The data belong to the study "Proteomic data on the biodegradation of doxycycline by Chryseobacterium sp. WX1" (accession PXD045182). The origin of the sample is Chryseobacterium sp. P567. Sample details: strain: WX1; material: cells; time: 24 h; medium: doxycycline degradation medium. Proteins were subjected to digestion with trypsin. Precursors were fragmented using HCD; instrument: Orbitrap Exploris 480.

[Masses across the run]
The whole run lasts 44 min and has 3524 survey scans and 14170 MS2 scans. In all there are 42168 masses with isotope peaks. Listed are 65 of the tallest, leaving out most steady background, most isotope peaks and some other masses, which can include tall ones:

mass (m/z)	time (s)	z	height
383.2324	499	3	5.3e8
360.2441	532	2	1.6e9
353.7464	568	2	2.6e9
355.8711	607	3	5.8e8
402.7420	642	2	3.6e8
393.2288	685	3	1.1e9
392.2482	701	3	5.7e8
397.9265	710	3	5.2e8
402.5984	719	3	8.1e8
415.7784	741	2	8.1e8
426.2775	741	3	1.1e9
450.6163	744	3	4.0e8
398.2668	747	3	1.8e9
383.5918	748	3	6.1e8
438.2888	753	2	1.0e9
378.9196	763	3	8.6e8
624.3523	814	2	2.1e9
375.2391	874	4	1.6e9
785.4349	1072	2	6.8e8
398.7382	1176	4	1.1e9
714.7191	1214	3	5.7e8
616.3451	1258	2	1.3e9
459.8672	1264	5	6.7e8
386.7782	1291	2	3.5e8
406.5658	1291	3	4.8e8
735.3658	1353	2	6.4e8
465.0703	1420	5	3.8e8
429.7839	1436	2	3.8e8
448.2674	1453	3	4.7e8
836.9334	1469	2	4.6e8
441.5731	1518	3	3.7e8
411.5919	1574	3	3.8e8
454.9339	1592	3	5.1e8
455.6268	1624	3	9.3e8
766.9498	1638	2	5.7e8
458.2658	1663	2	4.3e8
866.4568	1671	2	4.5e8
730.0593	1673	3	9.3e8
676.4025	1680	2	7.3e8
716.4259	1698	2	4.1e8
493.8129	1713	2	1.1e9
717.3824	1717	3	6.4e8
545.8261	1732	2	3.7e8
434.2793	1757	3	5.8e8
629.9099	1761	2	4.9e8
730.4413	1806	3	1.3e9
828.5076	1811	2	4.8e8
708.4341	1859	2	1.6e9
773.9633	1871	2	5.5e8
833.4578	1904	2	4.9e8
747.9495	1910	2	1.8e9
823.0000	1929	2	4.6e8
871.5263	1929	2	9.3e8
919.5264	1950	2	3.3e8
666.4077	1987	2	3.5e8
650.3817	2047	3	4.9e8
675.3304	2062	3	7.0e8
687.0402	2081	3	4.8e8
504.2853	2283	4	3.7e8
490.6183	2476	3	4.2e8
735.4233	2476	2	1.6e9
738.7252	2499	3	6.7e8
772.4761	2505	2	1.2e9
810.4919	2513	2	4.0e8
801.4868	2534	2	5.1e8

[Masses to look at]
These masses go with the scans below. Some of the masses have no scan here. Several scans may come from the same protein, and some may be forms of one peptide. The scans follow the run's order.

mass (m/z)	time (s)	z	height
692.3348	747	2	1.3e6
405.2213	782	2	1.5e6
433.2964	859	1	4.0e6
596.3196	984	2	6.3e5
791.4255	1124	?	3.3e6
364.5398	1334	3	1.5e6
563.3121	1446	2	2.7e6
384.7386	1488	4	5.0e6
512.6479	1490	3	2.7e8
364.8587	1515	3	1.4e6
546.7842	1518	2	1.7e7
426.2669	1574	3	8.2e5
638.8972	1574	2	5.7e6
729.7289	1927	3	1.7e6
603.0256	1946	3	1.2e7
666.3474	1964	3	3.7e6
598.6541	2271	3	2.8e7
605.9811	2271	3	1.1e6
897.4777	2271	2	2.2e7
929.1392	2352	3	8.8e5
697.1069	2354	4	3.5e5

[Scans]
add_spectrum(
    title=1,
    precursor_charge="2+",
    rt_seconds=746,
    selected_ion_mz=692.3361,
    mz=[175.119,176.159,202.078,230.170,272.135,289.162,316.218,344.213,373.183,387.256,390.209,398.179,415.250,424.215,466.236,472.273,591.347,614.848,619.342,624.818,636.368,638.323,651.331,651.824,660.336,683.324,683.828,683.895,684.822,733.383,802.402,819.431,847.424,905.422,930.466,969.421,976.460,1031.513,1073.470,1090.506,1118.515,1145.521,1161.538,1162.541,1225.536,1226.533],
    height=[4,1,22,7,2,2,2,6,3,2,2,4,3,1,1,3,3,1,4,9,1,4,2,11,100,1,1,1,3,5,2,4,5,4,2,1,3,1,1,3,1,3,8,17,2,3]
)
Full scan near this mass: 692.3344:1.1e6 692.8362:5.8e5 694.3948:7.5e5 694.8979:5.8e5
Leading candidate: [TMT6plex]-NAGFNNM[Oxidation]TNR (firm)
Source protein: Efflux RND transporter permease subunit (EU348_18560, A0A411DRR7, Chryseobacterium indologenes)
Interpreted peaks: y(1)+ 175.119; y(2)+ 289.162; y(3)+ 390.209; y(8)+ 969.421; b(1)+ 344.213; b(2)+ 415.250; b(3)+ 472.273; b(4)+ 619.342; b(5)+ 733.383; b(6)+ 847.424; y(2)-NH3+ 272.135; y(3)-NH3+ 373.183; y(8)-CH4SO+ 905.422; b(7)-CH4SO+ 930.466; b(7)-H2O+ 976.460; b(8)-CH4SO+ 1031.513; a(1)+ 316.218; a(2)+ 387.256; a(4)+ 591.347; a(6)+ 819.431; precursor-CH4SO++ 660.336; precursor-H2O++ 683.324; precursor-NH3++ 683.828; tag ion 230.170

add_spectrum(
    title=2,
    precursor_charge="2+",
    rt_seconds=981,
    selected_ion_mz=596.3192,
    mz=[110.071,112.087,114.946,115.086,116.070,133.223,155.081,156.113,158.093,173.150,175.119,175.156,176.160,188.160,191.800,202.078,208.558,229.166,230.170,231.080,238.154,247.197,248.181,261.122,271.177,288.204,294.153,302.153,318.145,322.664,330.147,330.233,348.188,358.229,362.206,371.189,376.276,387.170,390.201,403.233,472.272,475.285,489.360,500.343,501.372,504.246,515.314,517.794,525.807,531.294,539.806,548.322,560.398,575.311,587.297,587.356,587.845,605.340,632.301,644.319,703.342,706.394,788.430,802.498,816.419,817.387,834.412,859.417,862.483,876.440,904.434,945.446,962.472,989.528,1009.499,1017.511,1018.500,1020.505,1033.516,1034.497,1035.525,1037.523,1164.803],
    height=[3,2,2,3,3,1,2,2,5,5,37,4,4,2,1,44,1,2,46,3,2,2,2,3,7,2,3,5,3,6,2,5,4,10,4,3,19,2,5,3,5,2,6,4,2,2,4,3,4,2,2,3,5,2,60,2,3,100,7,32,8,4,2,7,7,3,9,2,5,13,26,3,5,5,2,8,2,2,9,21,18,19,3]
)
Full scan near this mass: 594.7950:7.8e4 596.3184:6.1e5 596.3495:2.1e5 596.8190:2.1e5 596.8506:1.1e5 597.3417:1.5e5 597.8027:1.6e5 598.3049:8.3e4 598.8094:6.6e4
Leading candidate: [TMT6plex]-QNDGPYIR (firm)
Source protein: Pyridoxal phosphate-dependent aminotransferase (EG352_11195, A0AAD0YW12, Chryseobacterium indologenes)
Interpreted peaks: y(1)+ 175.119; y(2)+ 288.204; y(4)+ 548.322; y(5)+ 605.340; y(7)+ 834.412; b(1)+ 358.229; b(2)+ 472.272; b(3)+ 587.297; b(4)+ 644.319; b(6)+ 904.434; b(7)+ 1017.511; y(1)-NH3+ 158.093; y(2)-NH3+ 271.177; y(4)-NH3+ 531.294; y(6)-NH3+ 703.342; y(7)-NH3+ 817.387; a(1)+ 330.233; a(6)+ 876.440; a(7)+ 989.528; int(GP) 155.081; int(PY) 261.122; int(GPY) 318.145; imm. R-NH3 112.087; tag ion 230.170

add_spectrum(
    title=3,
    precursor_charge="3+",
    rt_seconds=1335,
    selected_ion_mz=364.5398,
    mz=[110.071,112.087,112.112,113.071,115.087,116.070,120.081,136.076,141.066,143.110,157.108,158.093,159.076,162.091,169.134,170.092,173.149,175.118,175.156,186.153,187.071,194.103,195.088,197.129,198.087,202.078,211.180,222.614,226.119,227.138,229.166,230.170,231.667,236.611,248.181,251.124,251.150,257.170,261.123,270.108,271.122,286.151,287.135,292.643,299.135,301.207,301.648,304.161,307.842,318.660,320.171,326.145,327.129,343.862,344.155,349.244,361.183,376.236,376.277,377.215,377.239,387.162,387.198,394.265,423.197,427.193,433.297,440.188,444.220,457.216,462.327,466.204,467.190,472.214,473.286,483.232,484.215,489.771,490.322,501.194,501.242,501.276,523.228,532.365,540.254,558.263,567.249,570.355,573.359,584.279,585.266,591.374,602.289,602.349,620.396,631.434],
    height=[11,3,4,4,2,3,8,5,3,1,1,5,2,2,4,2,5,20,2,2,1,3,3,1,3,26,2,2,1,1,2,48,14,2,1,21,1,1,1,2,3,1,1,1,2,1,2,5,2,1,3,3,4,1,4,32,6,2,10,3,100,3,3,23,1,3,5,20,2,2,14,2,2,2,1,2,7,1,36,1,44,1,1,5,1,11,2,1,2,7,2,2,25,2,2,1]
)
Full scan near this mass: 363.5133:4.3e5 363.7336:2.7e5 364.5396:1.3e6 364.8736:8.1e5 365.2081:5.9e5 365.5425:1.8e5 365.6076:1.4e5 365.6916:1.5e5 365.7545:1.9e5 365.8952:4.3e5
Leading candidate: [TMT6plex]-FITGT[Dehydrated]GER (good)
Source protein: Ubiquinone-dependent pyruvate dehydrogenase (EU348_13655, A0A411DP70, Chryseobacterium indologenes)
Interpreted peaks: y(1)+ 175.118; y(2)+ 304.161; y(3)+ 361.183; y(4)+ 444.220; y(4)++ 222.614; y(5)+ 501.242; y(5)++ 251.124; y(6)+ 602.289; y(6)++ 301.648; b(1)+ 377.239; b(2)+ 490.322; b(3)+ 591.374; y(1)-H2O+ 157.108; y(1)-NH3+ 158.093; y(2)-H2O+ 286.151; y(2)-NH3+ 287.135; y(3)-NH3+ 344.155; y(4)-NH3+ 427.193; y(5)-H2O+ 483.232; y(5)-NH3+ 484.215; y(6)-H2O+ 584.279; y(6)-NH3+ 585.266; y(6)-H2O++ 292.643; b(3)-H2O+ 573.359; a(1)+ 349.244; a(2)+ 462.327; int(GT[Dehydrated]-CO) 113.071; int(GT[Dehydrated]) 141.066; int(TG) 159.076; int(GE) 187.071; int(GT[Dehydrated]G) 198.087; int(T[Dehydrated]GE) 270.108; int(TGT[Dehydrated]G) 299.135; int(GT[Dehydrated]GE) 327.129; imm. R-NH3 112.087; imm. F 120.081; tag ion 230.170

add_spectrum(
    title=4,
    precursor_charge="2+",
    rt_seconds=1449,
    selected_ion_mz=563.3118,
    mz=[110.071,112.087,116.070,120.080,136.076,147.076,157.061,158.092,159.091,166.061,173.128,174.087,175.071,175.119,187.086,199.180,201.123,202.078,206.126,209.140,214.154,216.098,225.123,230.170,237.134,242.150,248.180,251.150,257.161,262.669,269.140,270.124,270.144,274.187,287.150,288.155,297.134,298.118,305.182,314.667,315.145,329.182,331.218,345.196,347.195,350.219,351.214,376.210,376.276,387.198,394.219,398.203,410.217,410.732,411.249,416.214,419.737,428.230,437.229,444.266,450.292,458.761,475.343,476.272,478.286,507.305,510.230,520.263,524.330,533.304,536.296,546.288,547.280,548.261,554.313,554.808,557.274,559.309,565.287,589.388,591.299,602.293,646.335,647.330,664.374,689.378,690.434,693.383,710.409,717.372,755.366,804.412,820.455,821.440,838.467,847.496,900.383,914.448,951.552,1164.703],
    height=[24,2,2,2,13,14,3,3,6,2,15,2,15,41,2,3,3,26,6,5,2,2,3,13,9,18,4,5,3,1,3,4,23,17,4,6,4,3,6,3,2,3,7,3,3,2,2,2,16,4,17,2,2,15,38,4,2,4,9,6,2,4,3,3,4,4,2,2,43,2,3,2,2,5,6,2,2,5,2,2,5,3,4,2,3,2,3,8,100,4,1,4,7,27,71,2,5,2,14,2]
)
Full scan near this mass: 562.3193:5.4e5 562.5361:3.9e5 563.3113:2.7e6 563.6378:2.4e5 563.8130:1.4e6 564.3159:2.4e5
Leading candidate: SSIQWIHVR (firm)
Source protein: Ubiquinone-dependent pyruvate dehydrogenase (EU348_13655, A0A411DP70, Chryseobacterium indologenes)
Interpreted peaks: y(1)+ 175.119; y(2)+ 274.187; y(3)+ 411.249; y(4)+ 524.330; y(4)++ 262.669; y(5)+ 710.409; y(6)+ 838.467; y(6)++ 419.737; y(7)+ 951.552; b(2)+ 175.071; b(3)+ 288.155; b(4)+ 416.214; b(5)+ 602.293; y(1)-NH3+ 158.092; y(2)-NH3+ 257.161; y(3)-NH3+ 394.219; y(4)-NH3+ 507.305; y(5)-NH3+ 693.383; y(5)-NH3++ 347.195; y(6)-NH3+ 821.440; b(2)-H2O+ 157.061; b(3)-H2O+ 270.144; b(4)-H2O+ 398.203; a(2)+ 147.076; int(SI-CO) 173.128; int(SI) 201.123; int(HV-CO) 209.140; int(IQ-CO) 214.154; int(HV) 237.134; int(IQ) 242.150; int(IH) 251.150; int(QW-CO) 287.150; int(QW) 315.145; int(SIQ) 329.182; int(IHV) 350.219; int(IQW) 428.230; int(WIH) 437.229; int(WIHV) 536.296; int(QWIH) 565.287; imm. H 110.071; imm. R-NH3 112.087; imm. W 159.091

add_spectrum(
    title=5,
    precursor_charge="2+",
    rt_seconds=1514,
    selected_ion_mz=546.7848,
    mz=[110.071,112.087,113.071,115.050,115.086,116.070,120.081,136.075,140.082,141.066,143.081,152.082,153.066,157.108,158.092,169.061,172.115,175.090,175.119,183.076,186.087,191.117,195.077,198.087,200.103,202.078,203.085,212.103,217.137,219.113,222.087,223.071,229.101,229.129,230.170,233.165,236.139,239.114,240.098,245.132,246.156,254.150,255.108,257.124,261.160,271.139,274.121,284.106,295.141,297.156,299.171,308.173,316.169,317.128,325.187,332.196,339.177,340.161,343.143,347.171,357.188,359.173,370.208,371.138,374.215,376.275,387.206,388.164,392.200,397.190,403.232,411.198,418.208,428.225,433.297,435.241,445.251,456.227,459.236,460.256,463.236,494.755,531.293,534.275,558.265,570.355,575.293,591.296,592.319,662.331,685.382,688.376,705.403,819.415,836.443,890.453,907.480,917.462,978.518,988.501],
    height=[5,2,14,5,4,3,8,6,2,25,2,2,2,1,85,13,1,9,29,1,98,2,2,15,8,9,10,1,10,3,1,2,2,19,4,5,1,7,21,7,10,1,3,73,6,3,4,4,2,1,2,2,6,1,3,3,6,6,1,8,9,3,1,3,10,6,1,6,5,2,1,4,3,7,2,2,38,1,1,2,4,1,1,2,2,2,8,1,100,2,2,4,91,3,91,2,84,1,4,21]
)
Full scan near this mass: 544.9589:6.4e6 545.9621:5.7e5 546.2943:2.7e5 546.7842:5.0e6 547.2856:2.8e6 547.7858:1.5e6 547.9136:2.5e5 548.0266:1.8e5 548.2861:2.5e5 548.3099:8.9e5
Leading candidate: NAAMLFAQAR (firm)
Source protein: Pyridoxal phosphate-dependent aminotransferase (EG352_11195, A0AAD0YW12, Chryseobacterium indologenes)
Interpreted peaks: y(1)+ 175.119; y(2)+ 246.156; y(3)+ 374.215; y(4)+ 445.251; y(5)+ 592.319; y(6)+ 705.403; y(7)+ 836.443; y(8)+ 907.480; y(9)+ 978.518; b(2)+ 186.087; b(3)+ 257.124; b(4)+ 388.164; y(1)-H2O+ 157.108; y(3)-NH3+ 357.188; y(4)-NH3+ 428.225; y(5)-NH3+ 575.293; y(6)-NH3+ 688.376; y(7)-NH3+ 819.415; y(8)-NH3+ 890.453; b(2)-NH3+ 169.061; b(3)-H2O+ 239.114; b(3)-NH3+ 240.098; b(4)-NH3+ 371.138; a(2)+ 158.092; a(3)+ 229.129; int(AA-CO) 115.086; int(AA) 143.081; int(AM-CO) 175.090; int(FA-CO) 191.117; int(AQ) 200.103; int(AM) 203.085; int(ML-CO) 217.137; int(FA) 219.113; int(LF-CO) 233.165; int(ML) 245.132; int(LF) 261.160; int(AQA) 271.139; int(AAM) 274.121; int(AML) 316.169; int(LFA) 332.196; int(FAQ) 347.171; int(AAML) 387.206; int(MLF) 392.200; int(FAQA) 418.208; int(LFAQ) 460.256; int(AMLF) 463.236; imm. R-NH3 112.087; imm. F 120.081

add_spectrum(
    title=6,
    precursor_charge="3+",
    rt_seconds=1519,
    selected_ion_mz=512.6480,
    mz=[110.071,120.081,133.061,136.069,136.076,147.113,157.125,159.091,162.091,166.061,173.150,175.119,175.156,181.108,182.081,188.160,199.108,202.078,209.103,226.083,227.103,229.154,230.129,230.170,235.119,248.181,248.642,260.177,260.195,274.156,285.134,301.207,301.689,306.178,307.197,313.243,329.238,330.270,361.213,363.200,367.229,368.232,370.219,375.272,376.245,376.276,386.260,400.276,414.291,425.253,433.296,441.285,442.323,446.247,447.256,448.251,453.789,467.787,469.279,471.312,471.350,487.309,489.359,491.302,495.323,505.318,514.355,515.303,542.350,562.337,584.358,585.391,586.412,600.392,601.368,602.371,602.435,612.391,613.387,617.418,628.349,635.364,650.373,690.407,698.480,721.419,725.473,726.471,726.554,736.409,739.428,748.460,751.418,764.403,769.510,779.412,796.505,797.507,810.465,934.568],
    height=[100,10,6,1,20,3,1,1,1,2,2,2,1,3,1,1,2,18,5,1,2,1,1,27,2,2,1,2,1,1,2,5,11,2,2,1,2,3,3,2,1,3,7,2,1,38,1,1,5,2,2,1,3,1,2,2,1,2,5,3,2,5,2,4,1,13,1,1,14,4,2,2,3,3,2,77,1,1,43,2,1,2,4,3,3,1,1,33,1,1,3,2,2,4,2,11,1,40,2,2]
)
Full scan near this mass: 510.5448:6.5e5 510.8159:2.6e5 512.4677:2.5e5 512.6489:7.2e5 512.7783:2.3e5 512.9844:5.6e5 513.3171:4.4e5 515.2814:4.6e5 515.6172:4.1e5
Leading candidate: [TMT6plex]-AIGAALAHPEK[TMT6plex] (firm)
Source protein: Ubiquinone-dependent pyruvate dehydrogenase (EU348_13655, A0A411DP70, Chryseobacterium indologenes)
Interpreted peaks: y(1)+ 376.276; y(2)+ 505.318; y(3)+ 602.371; y(3)++ 301.689; y(4)+ 739.428; y(4)++ 370.219; y(5)+ 810.465; b(1)+ 301.207; b(2)+ 414.291; b(3)+ 471.312; b(4)+ 542.350; b(5)+ 613.387; b(6)+ 726.471; b(7)+ 797.507; b(8)+ 934.568; b(8)++ 467.787; y(2)-H2O+ 487.309; y(3)-H2O+ 584.358; y(4)-H2O+ 721.419; y(4)-H2O++ 361.213; a(4)+ 514.355; a(5)+ 585.391; a(6)+ 698.480; a(7)+ 769.510; int(AH-CO) 181.108; int(PE-CO) 199.108; int(AH) 209.103; int(PE) 227.103; int(HP) 235.119; imm. H 110.071; tag ion 230.170

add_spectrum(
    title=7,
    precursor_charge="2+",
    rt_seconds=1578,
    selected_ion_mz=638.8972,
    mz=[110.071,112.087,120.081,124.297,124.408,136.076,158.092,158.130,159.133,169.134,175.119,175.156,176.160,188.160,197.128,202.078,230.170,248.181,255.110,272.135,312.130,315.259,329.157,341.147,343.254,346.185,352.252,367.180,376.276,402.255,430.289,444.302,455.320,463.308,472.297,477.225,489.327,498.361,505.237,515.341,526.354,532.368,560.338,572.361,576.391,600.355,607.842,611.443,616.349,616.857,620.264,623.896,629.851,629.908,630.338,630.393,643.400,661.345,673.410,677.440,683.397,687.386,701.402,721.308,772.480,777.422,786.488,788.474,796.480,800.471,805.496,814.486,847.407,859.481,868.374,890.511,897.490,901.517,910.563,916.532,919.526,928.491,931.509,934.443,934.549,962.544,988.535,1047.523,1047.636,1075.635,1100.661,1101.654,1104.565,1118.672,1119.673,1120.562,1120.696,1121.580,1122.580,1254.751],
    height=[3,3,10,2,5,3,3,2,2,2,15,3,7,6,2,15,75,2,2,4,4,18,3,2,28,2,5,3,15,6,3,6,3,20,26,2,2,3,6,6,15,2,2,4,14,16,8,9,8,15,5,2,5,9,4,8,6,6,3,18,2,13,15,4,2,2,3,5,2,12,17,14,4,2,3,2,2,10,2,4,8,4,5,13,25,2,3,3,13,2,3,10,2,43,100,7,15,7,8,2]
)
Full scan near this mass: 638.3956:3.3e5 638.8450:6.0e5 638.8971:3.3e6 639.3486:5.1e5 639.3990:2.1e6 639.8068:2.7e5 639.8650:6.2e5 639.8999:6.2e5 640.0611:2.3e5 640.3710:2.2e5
Leading candidate: [TMT6plex]-LEQTLSK[TMT6plex] (good)
Source protein: Efflux RND transporter permease subunit (EU348_18560, A0A411DRR7, Chryseobacterium indologenes)
Interpreted peaks: y(1)+ 376.276; y(2)+ 463.308; y(3)+ 576.391; y(4)+ 677.440; y(5)+ 805.496; y(6)+ 934.549; b(1)+ 343.254; b(2)+ 472.297; b(3)+ 600.355; b(4)+ 701.402; b(5)+ 814.486; b(6)+ 901.517; y(5)-NH3+ 788.474; y(6)-H2O+ 916.532; b(4)-H2O+ 683.397; b(5)-H2O+ 796.480; a(1)+ 315.259; a(2)+ 444.302; a(3)+ 572.361; a(4)+ 673.410; a(5)+ 786.488; tag ion 230.170

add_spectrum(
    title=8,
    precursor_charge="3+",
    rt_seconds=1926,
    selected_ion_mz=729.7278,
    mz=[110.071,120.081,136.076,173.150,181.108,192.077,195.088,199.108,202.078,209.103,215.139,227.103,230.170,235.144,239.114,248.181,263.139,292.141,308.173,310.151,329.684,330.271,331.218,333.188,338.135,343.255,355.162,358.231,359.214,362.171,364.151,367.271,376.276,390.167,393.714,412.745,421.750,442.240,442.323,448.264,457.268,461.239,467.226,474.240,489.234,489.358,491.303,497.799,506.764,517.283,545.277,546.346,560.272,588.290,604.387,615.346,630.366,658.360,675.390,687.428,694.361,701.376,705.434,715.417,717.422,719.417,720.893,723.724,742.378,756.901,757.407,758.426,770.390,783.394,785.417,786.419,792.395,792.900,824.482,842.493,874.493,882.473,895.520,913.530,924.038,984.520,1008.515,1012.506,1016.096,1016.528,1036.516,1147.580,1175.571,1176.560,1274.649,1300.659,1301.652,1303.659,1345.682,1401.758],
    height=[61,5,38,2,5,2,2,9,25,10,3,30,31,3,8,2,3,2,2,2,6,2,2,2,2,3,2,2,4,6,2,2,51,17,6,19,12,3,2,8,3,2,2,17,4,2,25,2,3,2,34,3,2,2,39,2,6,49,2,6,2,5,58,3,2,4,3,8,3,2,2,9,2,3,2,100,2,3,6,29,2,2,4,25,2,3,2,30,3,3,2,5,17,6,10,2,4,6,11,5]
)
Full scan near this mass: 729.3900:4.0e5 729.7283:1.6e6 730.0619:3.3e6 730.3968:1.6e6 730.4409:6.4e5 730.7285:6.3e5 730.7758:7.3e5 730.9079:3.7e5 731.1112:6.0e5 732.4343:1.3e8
Leading candidate: [TMT6plex]-EN[Deamidated]AIQPEYVAHTLDK[TMT6plex] (firm)
Source protein: Ubiquinone-dependent pyruvate dehydrogenase (EU348_13655, A0A411DP70, Chryseobacterium indologenes)
Interpreted peaks: y(1)+ 376.276; y(2)+ 491.303; y(3)+ 604.387; y(4)+ 705.434; y(5)+ 842.493; y(5)++ 421.750; y(6)+ 913.530; y(6)++ 457.268; y(10)+ 1401.758; y(10)++ 701.376; b(1)+ 359.214; b(2)+ 474.240; b(3)+ 545.277; b(4)+ 658.360; b(5)+ 786.419; b(7)+ 1012.506; b(8)+ 1175.571; b(9)+ 1274.649; b(10)+ 1345.682; b(12)++ 792.395; y(4)-H2O+ 687.428; y(5)-H2O+ 824.482; y(5)-H2O++ 412.745; y(6)-H2O+ 895.520; y(6)-H2O++ 448.264; y(7)-H2O++ 497.799; y(11)-NH3++ 756.901; b(12)-H2O++ 783.394; a(1)+ 331.218; a(3)+ 517.283; a(4)+ 630.366; a(5)+ 758.426; a(7)+ 984.520; a(8)+ 1147.580; precursor-H2O+++ 723.724; int(AH-CO) 181.108; int(PE-CO) 199.108; int(AH) 209.103; int(TL) 215.139; int(PE) 227.103; int(YV-CO) 235.144; int(HT) 239.114; int(YV) 263.139; int(AHT-H2O) 292.141; int(VAH) 308.173; int(AHT) 310.151; int(QPE) 355.162; int(PEY) 390.167; int(HTLD) 467.226; int(PEYV) 489.234; int(PEYVA) 560.272; imm. H 110.071; imm. Y 136.076; tag ion 230.170; y(11)-NH3++ isotope 757.407; b(12)++ isotope 792.900

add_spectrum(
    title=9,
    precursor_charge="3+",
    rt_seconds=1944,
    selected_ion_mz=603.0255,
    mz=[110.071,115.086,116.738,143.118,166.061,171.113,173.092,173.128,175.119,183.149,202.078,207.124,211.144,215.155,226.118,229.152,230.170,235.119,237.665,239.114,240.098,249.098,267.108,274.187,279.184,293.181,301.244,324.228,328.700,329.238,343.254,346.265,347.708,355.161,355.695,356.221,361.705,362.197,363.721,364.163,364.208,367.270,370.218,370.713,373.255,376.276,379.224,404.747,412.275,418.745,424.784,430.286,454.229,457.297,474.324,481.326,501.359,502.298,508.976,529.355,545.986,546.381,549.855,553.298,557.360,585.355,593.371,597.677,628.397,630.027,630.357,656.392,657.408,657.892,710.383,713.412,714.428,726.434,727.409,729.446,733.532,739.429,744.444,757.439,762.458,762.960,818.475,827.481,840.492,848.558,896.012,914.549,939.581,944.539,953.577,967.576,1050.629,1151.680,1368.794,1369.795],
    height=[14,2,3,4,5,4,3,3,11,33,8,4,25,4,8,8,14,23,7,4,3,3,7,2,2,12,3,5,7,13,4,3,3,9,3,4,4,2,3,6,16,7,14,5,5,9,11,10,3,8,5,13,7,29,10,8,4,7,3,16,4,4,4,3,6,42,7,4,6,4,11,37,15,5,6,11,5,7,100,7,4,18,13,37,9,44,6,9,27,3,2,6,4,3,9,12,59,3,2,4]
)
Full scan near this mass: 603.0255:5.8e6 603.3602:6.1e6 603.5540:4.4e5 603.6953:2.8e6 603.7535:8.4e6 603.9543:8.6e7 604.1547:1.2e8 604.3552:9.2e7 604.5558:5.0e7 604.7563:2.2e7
Leading candidate: [TMT6plex]-VQQATPILPQEVVR (firm)
Source protein: Efflux RND transporter permease subunit (EU348_18560, A0A411DRR7, Chryseobacterium indologenes)
Interpreted peaks: y(1)+ 175.119; y(2)+ 274.187; y(3)+ 373.255; y(4)+ 502.298; y(5)+ 630.357; y(6)+ 727.409; y(6)++ 364.208; y(7)+ 840.492; y(8)+ 953.577; y(9)+ 1050.629; y(10)+ 1151.680; b(1)+ 329.238; b(2)+ 457.297; b(3)+ 585.355; b(4)+ 656.392; b(5)+ 757.439; b(7)+ 967.576; y(6)-NH3+ 710.383; y(6)-NH3++ 355.695; b(5)-H2O+ 739.429; a(1)+ 301.244; a(3)+ 557.360; a(4)+ 628.397; a(5)+ 729.446; a(7)+ 939.581; int(AT) 173.092; int(PI-CO) 183.149; int(PI) 211.144; int(PQ) 226.118; int(PIL) 324.228; int(PQE) 355.161; int(PQEV) 454.229; int(PQEVV) 553.298; tag ion 230.170

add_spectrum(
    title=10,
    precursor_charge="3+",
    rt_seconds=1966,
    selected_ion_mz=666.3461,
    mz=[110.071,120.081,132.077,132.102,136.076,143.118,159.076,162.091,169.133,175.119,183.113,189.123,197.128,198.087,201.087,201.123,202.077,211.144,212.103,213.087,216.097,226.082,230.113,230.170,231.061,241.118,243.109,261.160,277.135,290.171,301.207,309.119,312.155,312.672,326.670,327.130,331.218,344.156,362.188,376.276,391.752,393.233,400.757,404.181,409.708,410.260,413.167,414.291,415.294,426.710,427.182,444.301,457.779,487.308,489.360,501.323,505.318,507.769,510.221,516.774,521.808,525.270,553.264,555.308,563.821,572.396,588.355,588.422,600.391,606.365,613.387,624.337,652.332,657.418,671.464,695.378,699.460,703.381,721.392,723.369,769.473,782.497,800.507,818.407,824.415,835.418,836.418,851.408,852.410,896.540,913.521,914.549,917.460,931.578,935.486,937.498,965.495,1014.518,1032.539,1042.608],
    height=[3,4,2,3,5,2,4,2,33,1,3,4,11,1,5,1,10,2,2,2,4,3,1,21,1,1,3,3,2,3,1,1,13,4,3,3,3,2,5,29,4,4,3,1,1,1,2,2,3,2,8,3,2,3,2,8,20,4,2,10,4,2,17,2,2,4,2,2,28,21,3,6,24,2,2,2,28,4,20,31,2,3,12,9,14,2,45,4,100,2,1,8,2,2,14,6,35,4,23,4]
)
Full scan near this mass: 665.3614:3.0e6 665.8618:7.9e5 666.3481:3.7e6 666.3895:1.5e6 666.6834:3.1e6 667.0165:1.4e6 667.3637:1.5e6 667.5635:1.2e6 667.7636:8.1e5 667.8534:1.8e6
Leading candidate: [TMT6plex]-YC[Carbamidomethyl]VAELPVDDTEK[TMT6plex] (firm)
Source protein: Pyridoxal phosphate-dependent aminotransferase (EG352_11195, A0AAD0YW12, Chryseobacterium indologenes)
Interpreted peaks: y(1)+ 376.276; y(2)+ 505.318; y(3)+ 606.365; y(4)+ 721.392; y(5)+ 836.418; y(6)+ 935.486; y(7)+ 1032.539; y(7)++ 516.774; b(1)+ 393.233; b(2)+ 553.264; b(3)+ 652.332; b(4)+ 723.369; b(5)+ 852.410; b(6)+ 965.495; y(2)-H2O+ 487.308; y(3)-H2O+ 588.355; y(4)-H2O+ 703.381; y(5)-H2O+ 818.407; y(5)-H2O++ 409.708; y(7)-H2O++ 507.769; a(2)+ 525.270; a(3)+ 624.337; a(4)+ 695.378; a(5)+ 824.415; a(6)+ 937.498; int(PV-CO) 169.133; int(PV) 197.128; int(AE) 201.087; int(LP) 211.144; int(DD) 231.061; int(PVD) 312.155; int(PVDD) 427.182; imm. Y 136.076; tag ion 230.170

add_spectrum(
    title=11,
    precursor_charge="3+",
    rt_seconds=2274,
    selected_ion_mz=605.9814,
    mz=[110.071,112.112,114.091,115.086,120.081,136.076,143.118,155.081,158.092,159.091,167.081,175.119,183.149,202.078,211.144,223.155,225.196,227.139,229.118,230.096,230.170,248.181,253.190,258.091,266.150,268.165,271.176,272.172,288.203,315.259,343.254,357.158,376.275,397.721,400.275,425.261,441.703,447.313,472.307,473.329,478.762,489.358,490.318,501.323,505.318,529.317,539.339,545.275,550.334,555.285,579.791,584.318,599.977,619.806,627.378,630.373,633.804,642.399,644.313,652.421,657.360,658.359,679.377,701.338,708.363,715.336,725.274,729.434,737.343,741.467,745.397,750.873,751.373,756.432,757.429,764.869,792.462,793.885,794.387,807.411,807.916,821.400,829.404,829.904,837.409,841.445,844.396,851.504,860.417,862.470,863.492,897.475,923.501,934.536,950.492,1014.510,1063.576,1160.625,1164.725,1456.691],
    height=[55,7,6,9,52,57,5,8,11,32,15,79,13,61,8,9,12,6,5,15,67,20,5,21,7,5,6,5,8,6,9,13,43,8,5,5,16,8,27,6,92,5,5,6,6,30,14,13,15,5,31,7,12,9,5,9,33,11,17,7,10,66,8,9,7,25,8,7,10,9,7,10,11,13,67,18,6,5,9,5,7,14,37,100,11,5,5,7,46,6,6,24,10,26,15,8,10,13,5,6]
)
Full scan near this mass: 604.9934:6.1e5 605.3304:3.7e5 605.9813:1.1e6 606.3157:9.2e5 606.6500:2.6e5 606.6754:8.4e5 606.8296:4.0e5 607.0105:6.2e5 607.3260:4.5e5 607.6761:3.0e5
Leading candidate: [TMT6plex]-LGEESDAALEYVIR plus a sodium ion in place of a proton (+21.982 Da), site not determined (good)
Source protein: Efflux RND transporter permease subunit (EU348_18560, A0A411DRR7, Chryseobacterium indologenes)
Interpreted peaks: y(1)+ 175.119; y(2)+ 288.203; y(4)+ 550.334; y(5)+ 679.377; y(6)+ 792.462; y(7)+ 863.492; y(8)+ 934.536; y(10)++ 579.791; y(11)++ 644.313; y(13)++ 737.343; b(1)+ 343.254; b(2)+ 400.275; b(3)+ 529.317; b(4)+ 658.359; b(5)+ 745.397; y(1)-NH3+ 158.092; y(2)-NH3+ 271.176; a(1)+ 315.259; a(3)+ 501.323; precursor-H2O+++ 599.977; imm. Y 136.076; tag ion 230.170

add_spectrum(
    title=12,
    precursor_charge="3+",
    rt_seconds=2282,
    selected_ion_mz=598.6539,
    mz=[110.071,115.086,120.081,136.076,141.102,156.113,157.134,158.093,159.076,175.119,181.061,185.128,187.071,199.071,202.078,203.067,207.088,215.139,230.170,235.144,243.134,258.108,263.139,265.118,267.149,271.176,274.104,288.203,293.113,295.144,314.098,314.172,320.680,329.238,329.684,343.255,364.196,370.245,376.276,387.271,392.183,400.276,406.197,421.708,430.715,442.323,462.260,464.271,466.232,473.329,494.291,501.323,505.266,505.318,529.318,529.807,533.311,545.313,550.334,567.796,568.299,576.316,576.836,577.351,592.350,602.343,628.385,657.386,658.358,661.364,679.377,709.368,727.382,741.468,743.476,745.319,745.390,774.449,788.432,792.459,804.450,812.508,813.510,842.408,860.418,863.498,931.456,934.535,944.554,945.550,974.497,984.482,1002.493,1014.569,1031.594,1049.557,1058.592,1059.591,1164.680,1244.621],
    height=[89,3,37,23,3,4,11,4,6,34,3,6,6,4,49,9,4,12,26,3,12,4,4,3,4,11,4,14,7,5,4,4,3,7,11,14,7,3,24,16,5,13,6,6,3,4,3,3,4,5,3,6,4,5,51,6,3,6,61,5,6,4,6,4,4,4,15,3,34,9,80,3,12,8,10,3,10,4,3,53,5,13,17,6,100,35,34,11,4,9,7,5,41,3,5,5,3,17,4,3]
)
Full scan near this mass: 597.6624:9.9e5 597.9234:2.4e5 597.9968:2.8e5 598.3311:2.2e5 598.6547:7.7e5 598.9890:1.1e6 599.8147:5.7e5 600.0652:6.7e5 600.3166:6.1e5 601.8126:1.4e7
Compared with scan 11, this peptide measures about 21.98 Da lighter. Shared peaks include scan 11's b(5)+, y(1)+, y(2)+, y(4)+, y(5)+, y(6)+, y(7)+ and y(8)+.
Leading candidate: [TMT6plex]-LGEESDAALEYVIR (firm)
Source protein: Efflux RND transporter permease subunit (EU348_18560, A0A411DRR7, Chryseobacterium indologenes)
Interpreted peaks: y(1)+ 175.119; y(2)+ 288.203; y(3)+ 387.271; y(4)+ 550.334; y(5)+ 679.377; y(6)+ 792.459; y(7)+ 863.498; y(8)+ 934.535; y(9)+ 1049.557; b(1)+ 343.255; b(2)+ 400.276; b(3)+ 529.318; b(4)+ 658.358; b(5)+ 745.390; b(6)+ 860.418; b(7)+ 931.456; b(8)+ 1002.493; b(10)+ 1244.621; y(1)-NH3+ 158.093; y(2)-NH3+ 271.176; y(3)-NH3+ 370.245; y(4)-NH3+ 533.311; y(5)-H2O+ 661.364; y(6)-H2O+ 774.449; b(5)-H2O+ 727.382; b(6)-H2O+ 842.408; b(8)-H2O+ 984.482; a(3)+ 501.323; a(8)+ 974.497; int(AL-CO) 157.134; int(GE-CO) 159.076; int(AL) 185.128; int(GE) 187.071; int(SD) 203.067; int(LE-CO) 215.139; int(YV-CO) 235.144; int(LE) 243.134; int(DAA) 258.108; int(YV) 263.139; int(EY-CO) 265.118; int(SDA) 274.104; int(EY) 293.113; int(ALE) 314.172; int(EYV) 392.183; int(LEY) 406.197; int(LEYV) 505.266; imm. Y 136.076; tag ion 230.170

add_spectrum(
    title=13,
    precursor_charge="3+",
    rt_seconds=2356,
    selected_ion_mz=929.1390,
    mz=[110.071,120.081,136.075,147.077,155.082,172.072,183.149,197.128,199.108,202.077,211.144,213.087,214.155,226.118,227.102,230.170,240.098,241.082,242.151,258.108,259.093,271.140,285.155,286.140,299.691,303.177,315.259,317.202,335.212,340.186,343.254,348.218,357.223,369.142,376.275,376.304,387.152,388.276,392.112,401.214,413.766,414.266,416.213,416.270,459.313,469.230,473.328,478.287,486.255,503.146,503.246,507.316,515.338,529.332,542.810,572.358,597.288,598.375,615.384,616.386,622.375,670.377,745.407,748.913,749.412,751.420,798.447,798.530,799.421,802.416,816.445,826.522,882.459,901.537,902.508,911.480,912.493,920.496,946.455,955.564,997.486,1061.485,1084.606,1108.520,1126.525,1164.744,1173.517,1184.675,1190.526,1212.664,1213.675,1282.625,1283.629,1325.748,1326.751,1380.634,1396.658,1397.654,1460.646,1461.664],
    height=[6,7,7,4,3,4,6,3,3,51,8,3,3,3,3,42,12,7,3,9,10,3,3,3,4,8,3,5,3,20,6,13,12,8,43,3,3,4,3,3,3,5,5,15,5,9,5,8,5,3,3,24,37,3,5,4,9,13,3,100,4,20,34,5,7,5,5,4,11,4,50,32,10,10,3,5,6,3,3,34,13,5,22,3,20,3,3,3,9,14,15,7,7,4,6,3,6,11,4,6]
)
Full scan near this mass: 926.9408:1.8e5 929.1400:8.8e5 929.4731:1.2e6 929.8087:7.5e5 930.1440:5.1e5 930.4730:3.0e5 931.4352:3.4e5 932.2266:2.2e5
Leading candidate: [TMT6plex]-SVVTPLEEQINGVEDM[Oxidation]EYMK[TMT6plex] (firm)
Source protein: Efflux RND transporter permease subunit (EU348_18560, A0A411DRR7, Chryseobacterium indologenes)
Interpreted peaks: y(1)+ 376.275; y(2)+ 507.316; y(3)+ 670.377; y(4)+ 799.421; y(5)+ 946.455; y(6)+ 1061.485; y(7)+ 1190.526; y(10)+ 1460.646; b(1)+ 317.202; b(2)+ 416.270; b(3)+ 515.338; b(4)+ 616.386; b(6)+ 826.522; b(7)+ 955.564; b(8)+ 1084.606; b(9)+ 1212.664; b(10)+ 1325.748; y(5)-CH4SO+ 882.459; y(6)-CH4SO+ 997.486; y(7)-CH4SO+ 1126.525; y(10)-CH4SO+ 1396.658; b(4)-H2O+ 598.375; a(2)+ 388.276; a(6)+ 798.530; a(9)+ 1184.675; int(NGV) 271.140; int(ING) 285.155; int(GVE) 286.140; int(PLE) 340.186; int(EEQ-H2O) 369.142; int(EEQ) 387.152; int(EDM[Oxidation]) 392.112; int(PLEE) 469.230; int(PLEEQ) 597.288; imm. Y 136.075; tag ion 230.170; b(9)+ isotope 1213.675; b(10)+ isotope 1326.751

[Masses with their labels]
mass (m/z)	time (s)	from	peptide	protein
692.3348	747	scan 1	[TMT6plex]-NAGFNNM[Oxidation]TNR	Efflux RND transporter permease subunit (A0A411DRR7)
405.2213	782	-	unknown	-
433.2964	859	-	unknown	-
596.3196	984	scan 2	[TMT6plex]-QNDGPYIR	Pyridoxal phosphate-dependent aminotransferase (A0AAD0YW12)
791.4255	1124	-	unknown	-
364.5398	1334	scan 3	[TMT6plex]-FITGT[Dehydrated]GER	Ubiquinone-dependent pyruvate dehydrogenase (A0A411DP70)
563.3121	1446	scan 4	SSIQWIHVR	Ubiquinone-dependent pyruvate dehydrogenase (A0A411DP70)
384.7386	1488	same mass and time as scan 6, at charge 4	[TMT6plex]-AIGAALAHPEK[TMT6plex]	Ubiquinone-dependent pyruvate dehydrogenase (A0A411DP70)
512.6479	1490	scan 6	[TMT6plex]-AIGAALAHPEK[TMT6plex]	Ubiquinone-dependent pyruvate dehydrogenase (A0A411DP70)
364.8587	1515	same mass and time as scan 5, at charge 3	NAAMLFAQAR	Pyridoxal phosphate-dependent aminotransferase (A0AAD0YW12)
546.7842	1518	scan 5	NAAMLFAQAR	Pyridoxal phosphate-dependent aminotransferase (A0AAD0YW12)
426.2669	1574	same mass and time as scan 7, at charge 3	[TMT6plex]-LEQTLSK[TMT6plex]	Efflux RND transporter permease subunit (A0A411DRR7)
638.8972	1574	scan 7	[TMT6plex]-LEQTLSK[TMT6plex]	Efflux RND transporter permease subunit (A0A411DRR7)
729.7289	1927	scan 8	[TMT6plex]-EN[Deamidated]AIQPEYVAHTLDK[TMT6plex]	Ubiquinone-dependent pyruvate dehydrogenase (A0A411DP70)
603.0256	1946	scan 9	[TMT6plex]-VQQATPILPQEVVR	Efflux RND transporter permease subunit (A0A411DRR7)
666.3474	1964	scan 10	[TMT6plex]-YC[Carbamidomethyl]VAELPVDDTEK[TMT6plex]	Pyridoxal phosphate-dependent aminotransferase (A0AAD0YW12)
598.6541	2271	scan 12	[TMT6plex]-LGEESDAALEYVIR	Efflux RND transporter permease subunit (A0A411DRR7)
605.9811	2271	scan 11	[TMT6plex]-LGEESDAALEYVIR with a sodium ion in place of a proton (+21.982 Da) (unlocalised)	Efflux RND transporter permease subunit (A0A411DRR7)
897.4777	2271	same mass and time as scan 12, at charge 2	[TMT6plex]-LGEESDAALEYVIR	Efflux RND transporter permease subunit (A0A411DRR7)
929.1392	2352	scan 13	[TMT6plex]-SVVTPLEEQINGVEDM[Oxidation]EYMK[TMT6plex]	Efflux RND transporter permease subunit (A0A411DRR7)
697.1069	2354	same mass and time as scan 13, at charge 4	[TMT6plex]-SVVTPLEEQINGVEDM[Oxidation]EYMK[TMT6plex]	Efflux RND transporter permease subunit (A0A411DRR7)

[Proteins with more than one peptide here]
- Scans 1, 7, 9, 11, 12 and 13: 5 peptides of Efflux RND transporter permease subunit (EU348_18560, A0A411DRR7, Chryseobacterium indologenes). These scans cover residues 60-79, 111-124, 221-234, 518-527 and 843-849 of its 1052 residues.
- Scans 2, 5 and 10: 3 peptides of Pyridoxal phosphate-dependent aminotransferase (EG352_11195, A0AAD0YW12, Chryseobacterium indologenes). These scans cover residues 258-267, 283-290 and 323-335 of its 401 residues.
- Scans 3, 4, 6 and 8: 4 peptides of Ubiquinone-dependent pyruvate dehydrogenase (EU348_13655, A0A411DP70, Chryseobacterium indologenes). These scans cover residues 39-47, 354-368, 390-397 and 415-425 of its 577 residues.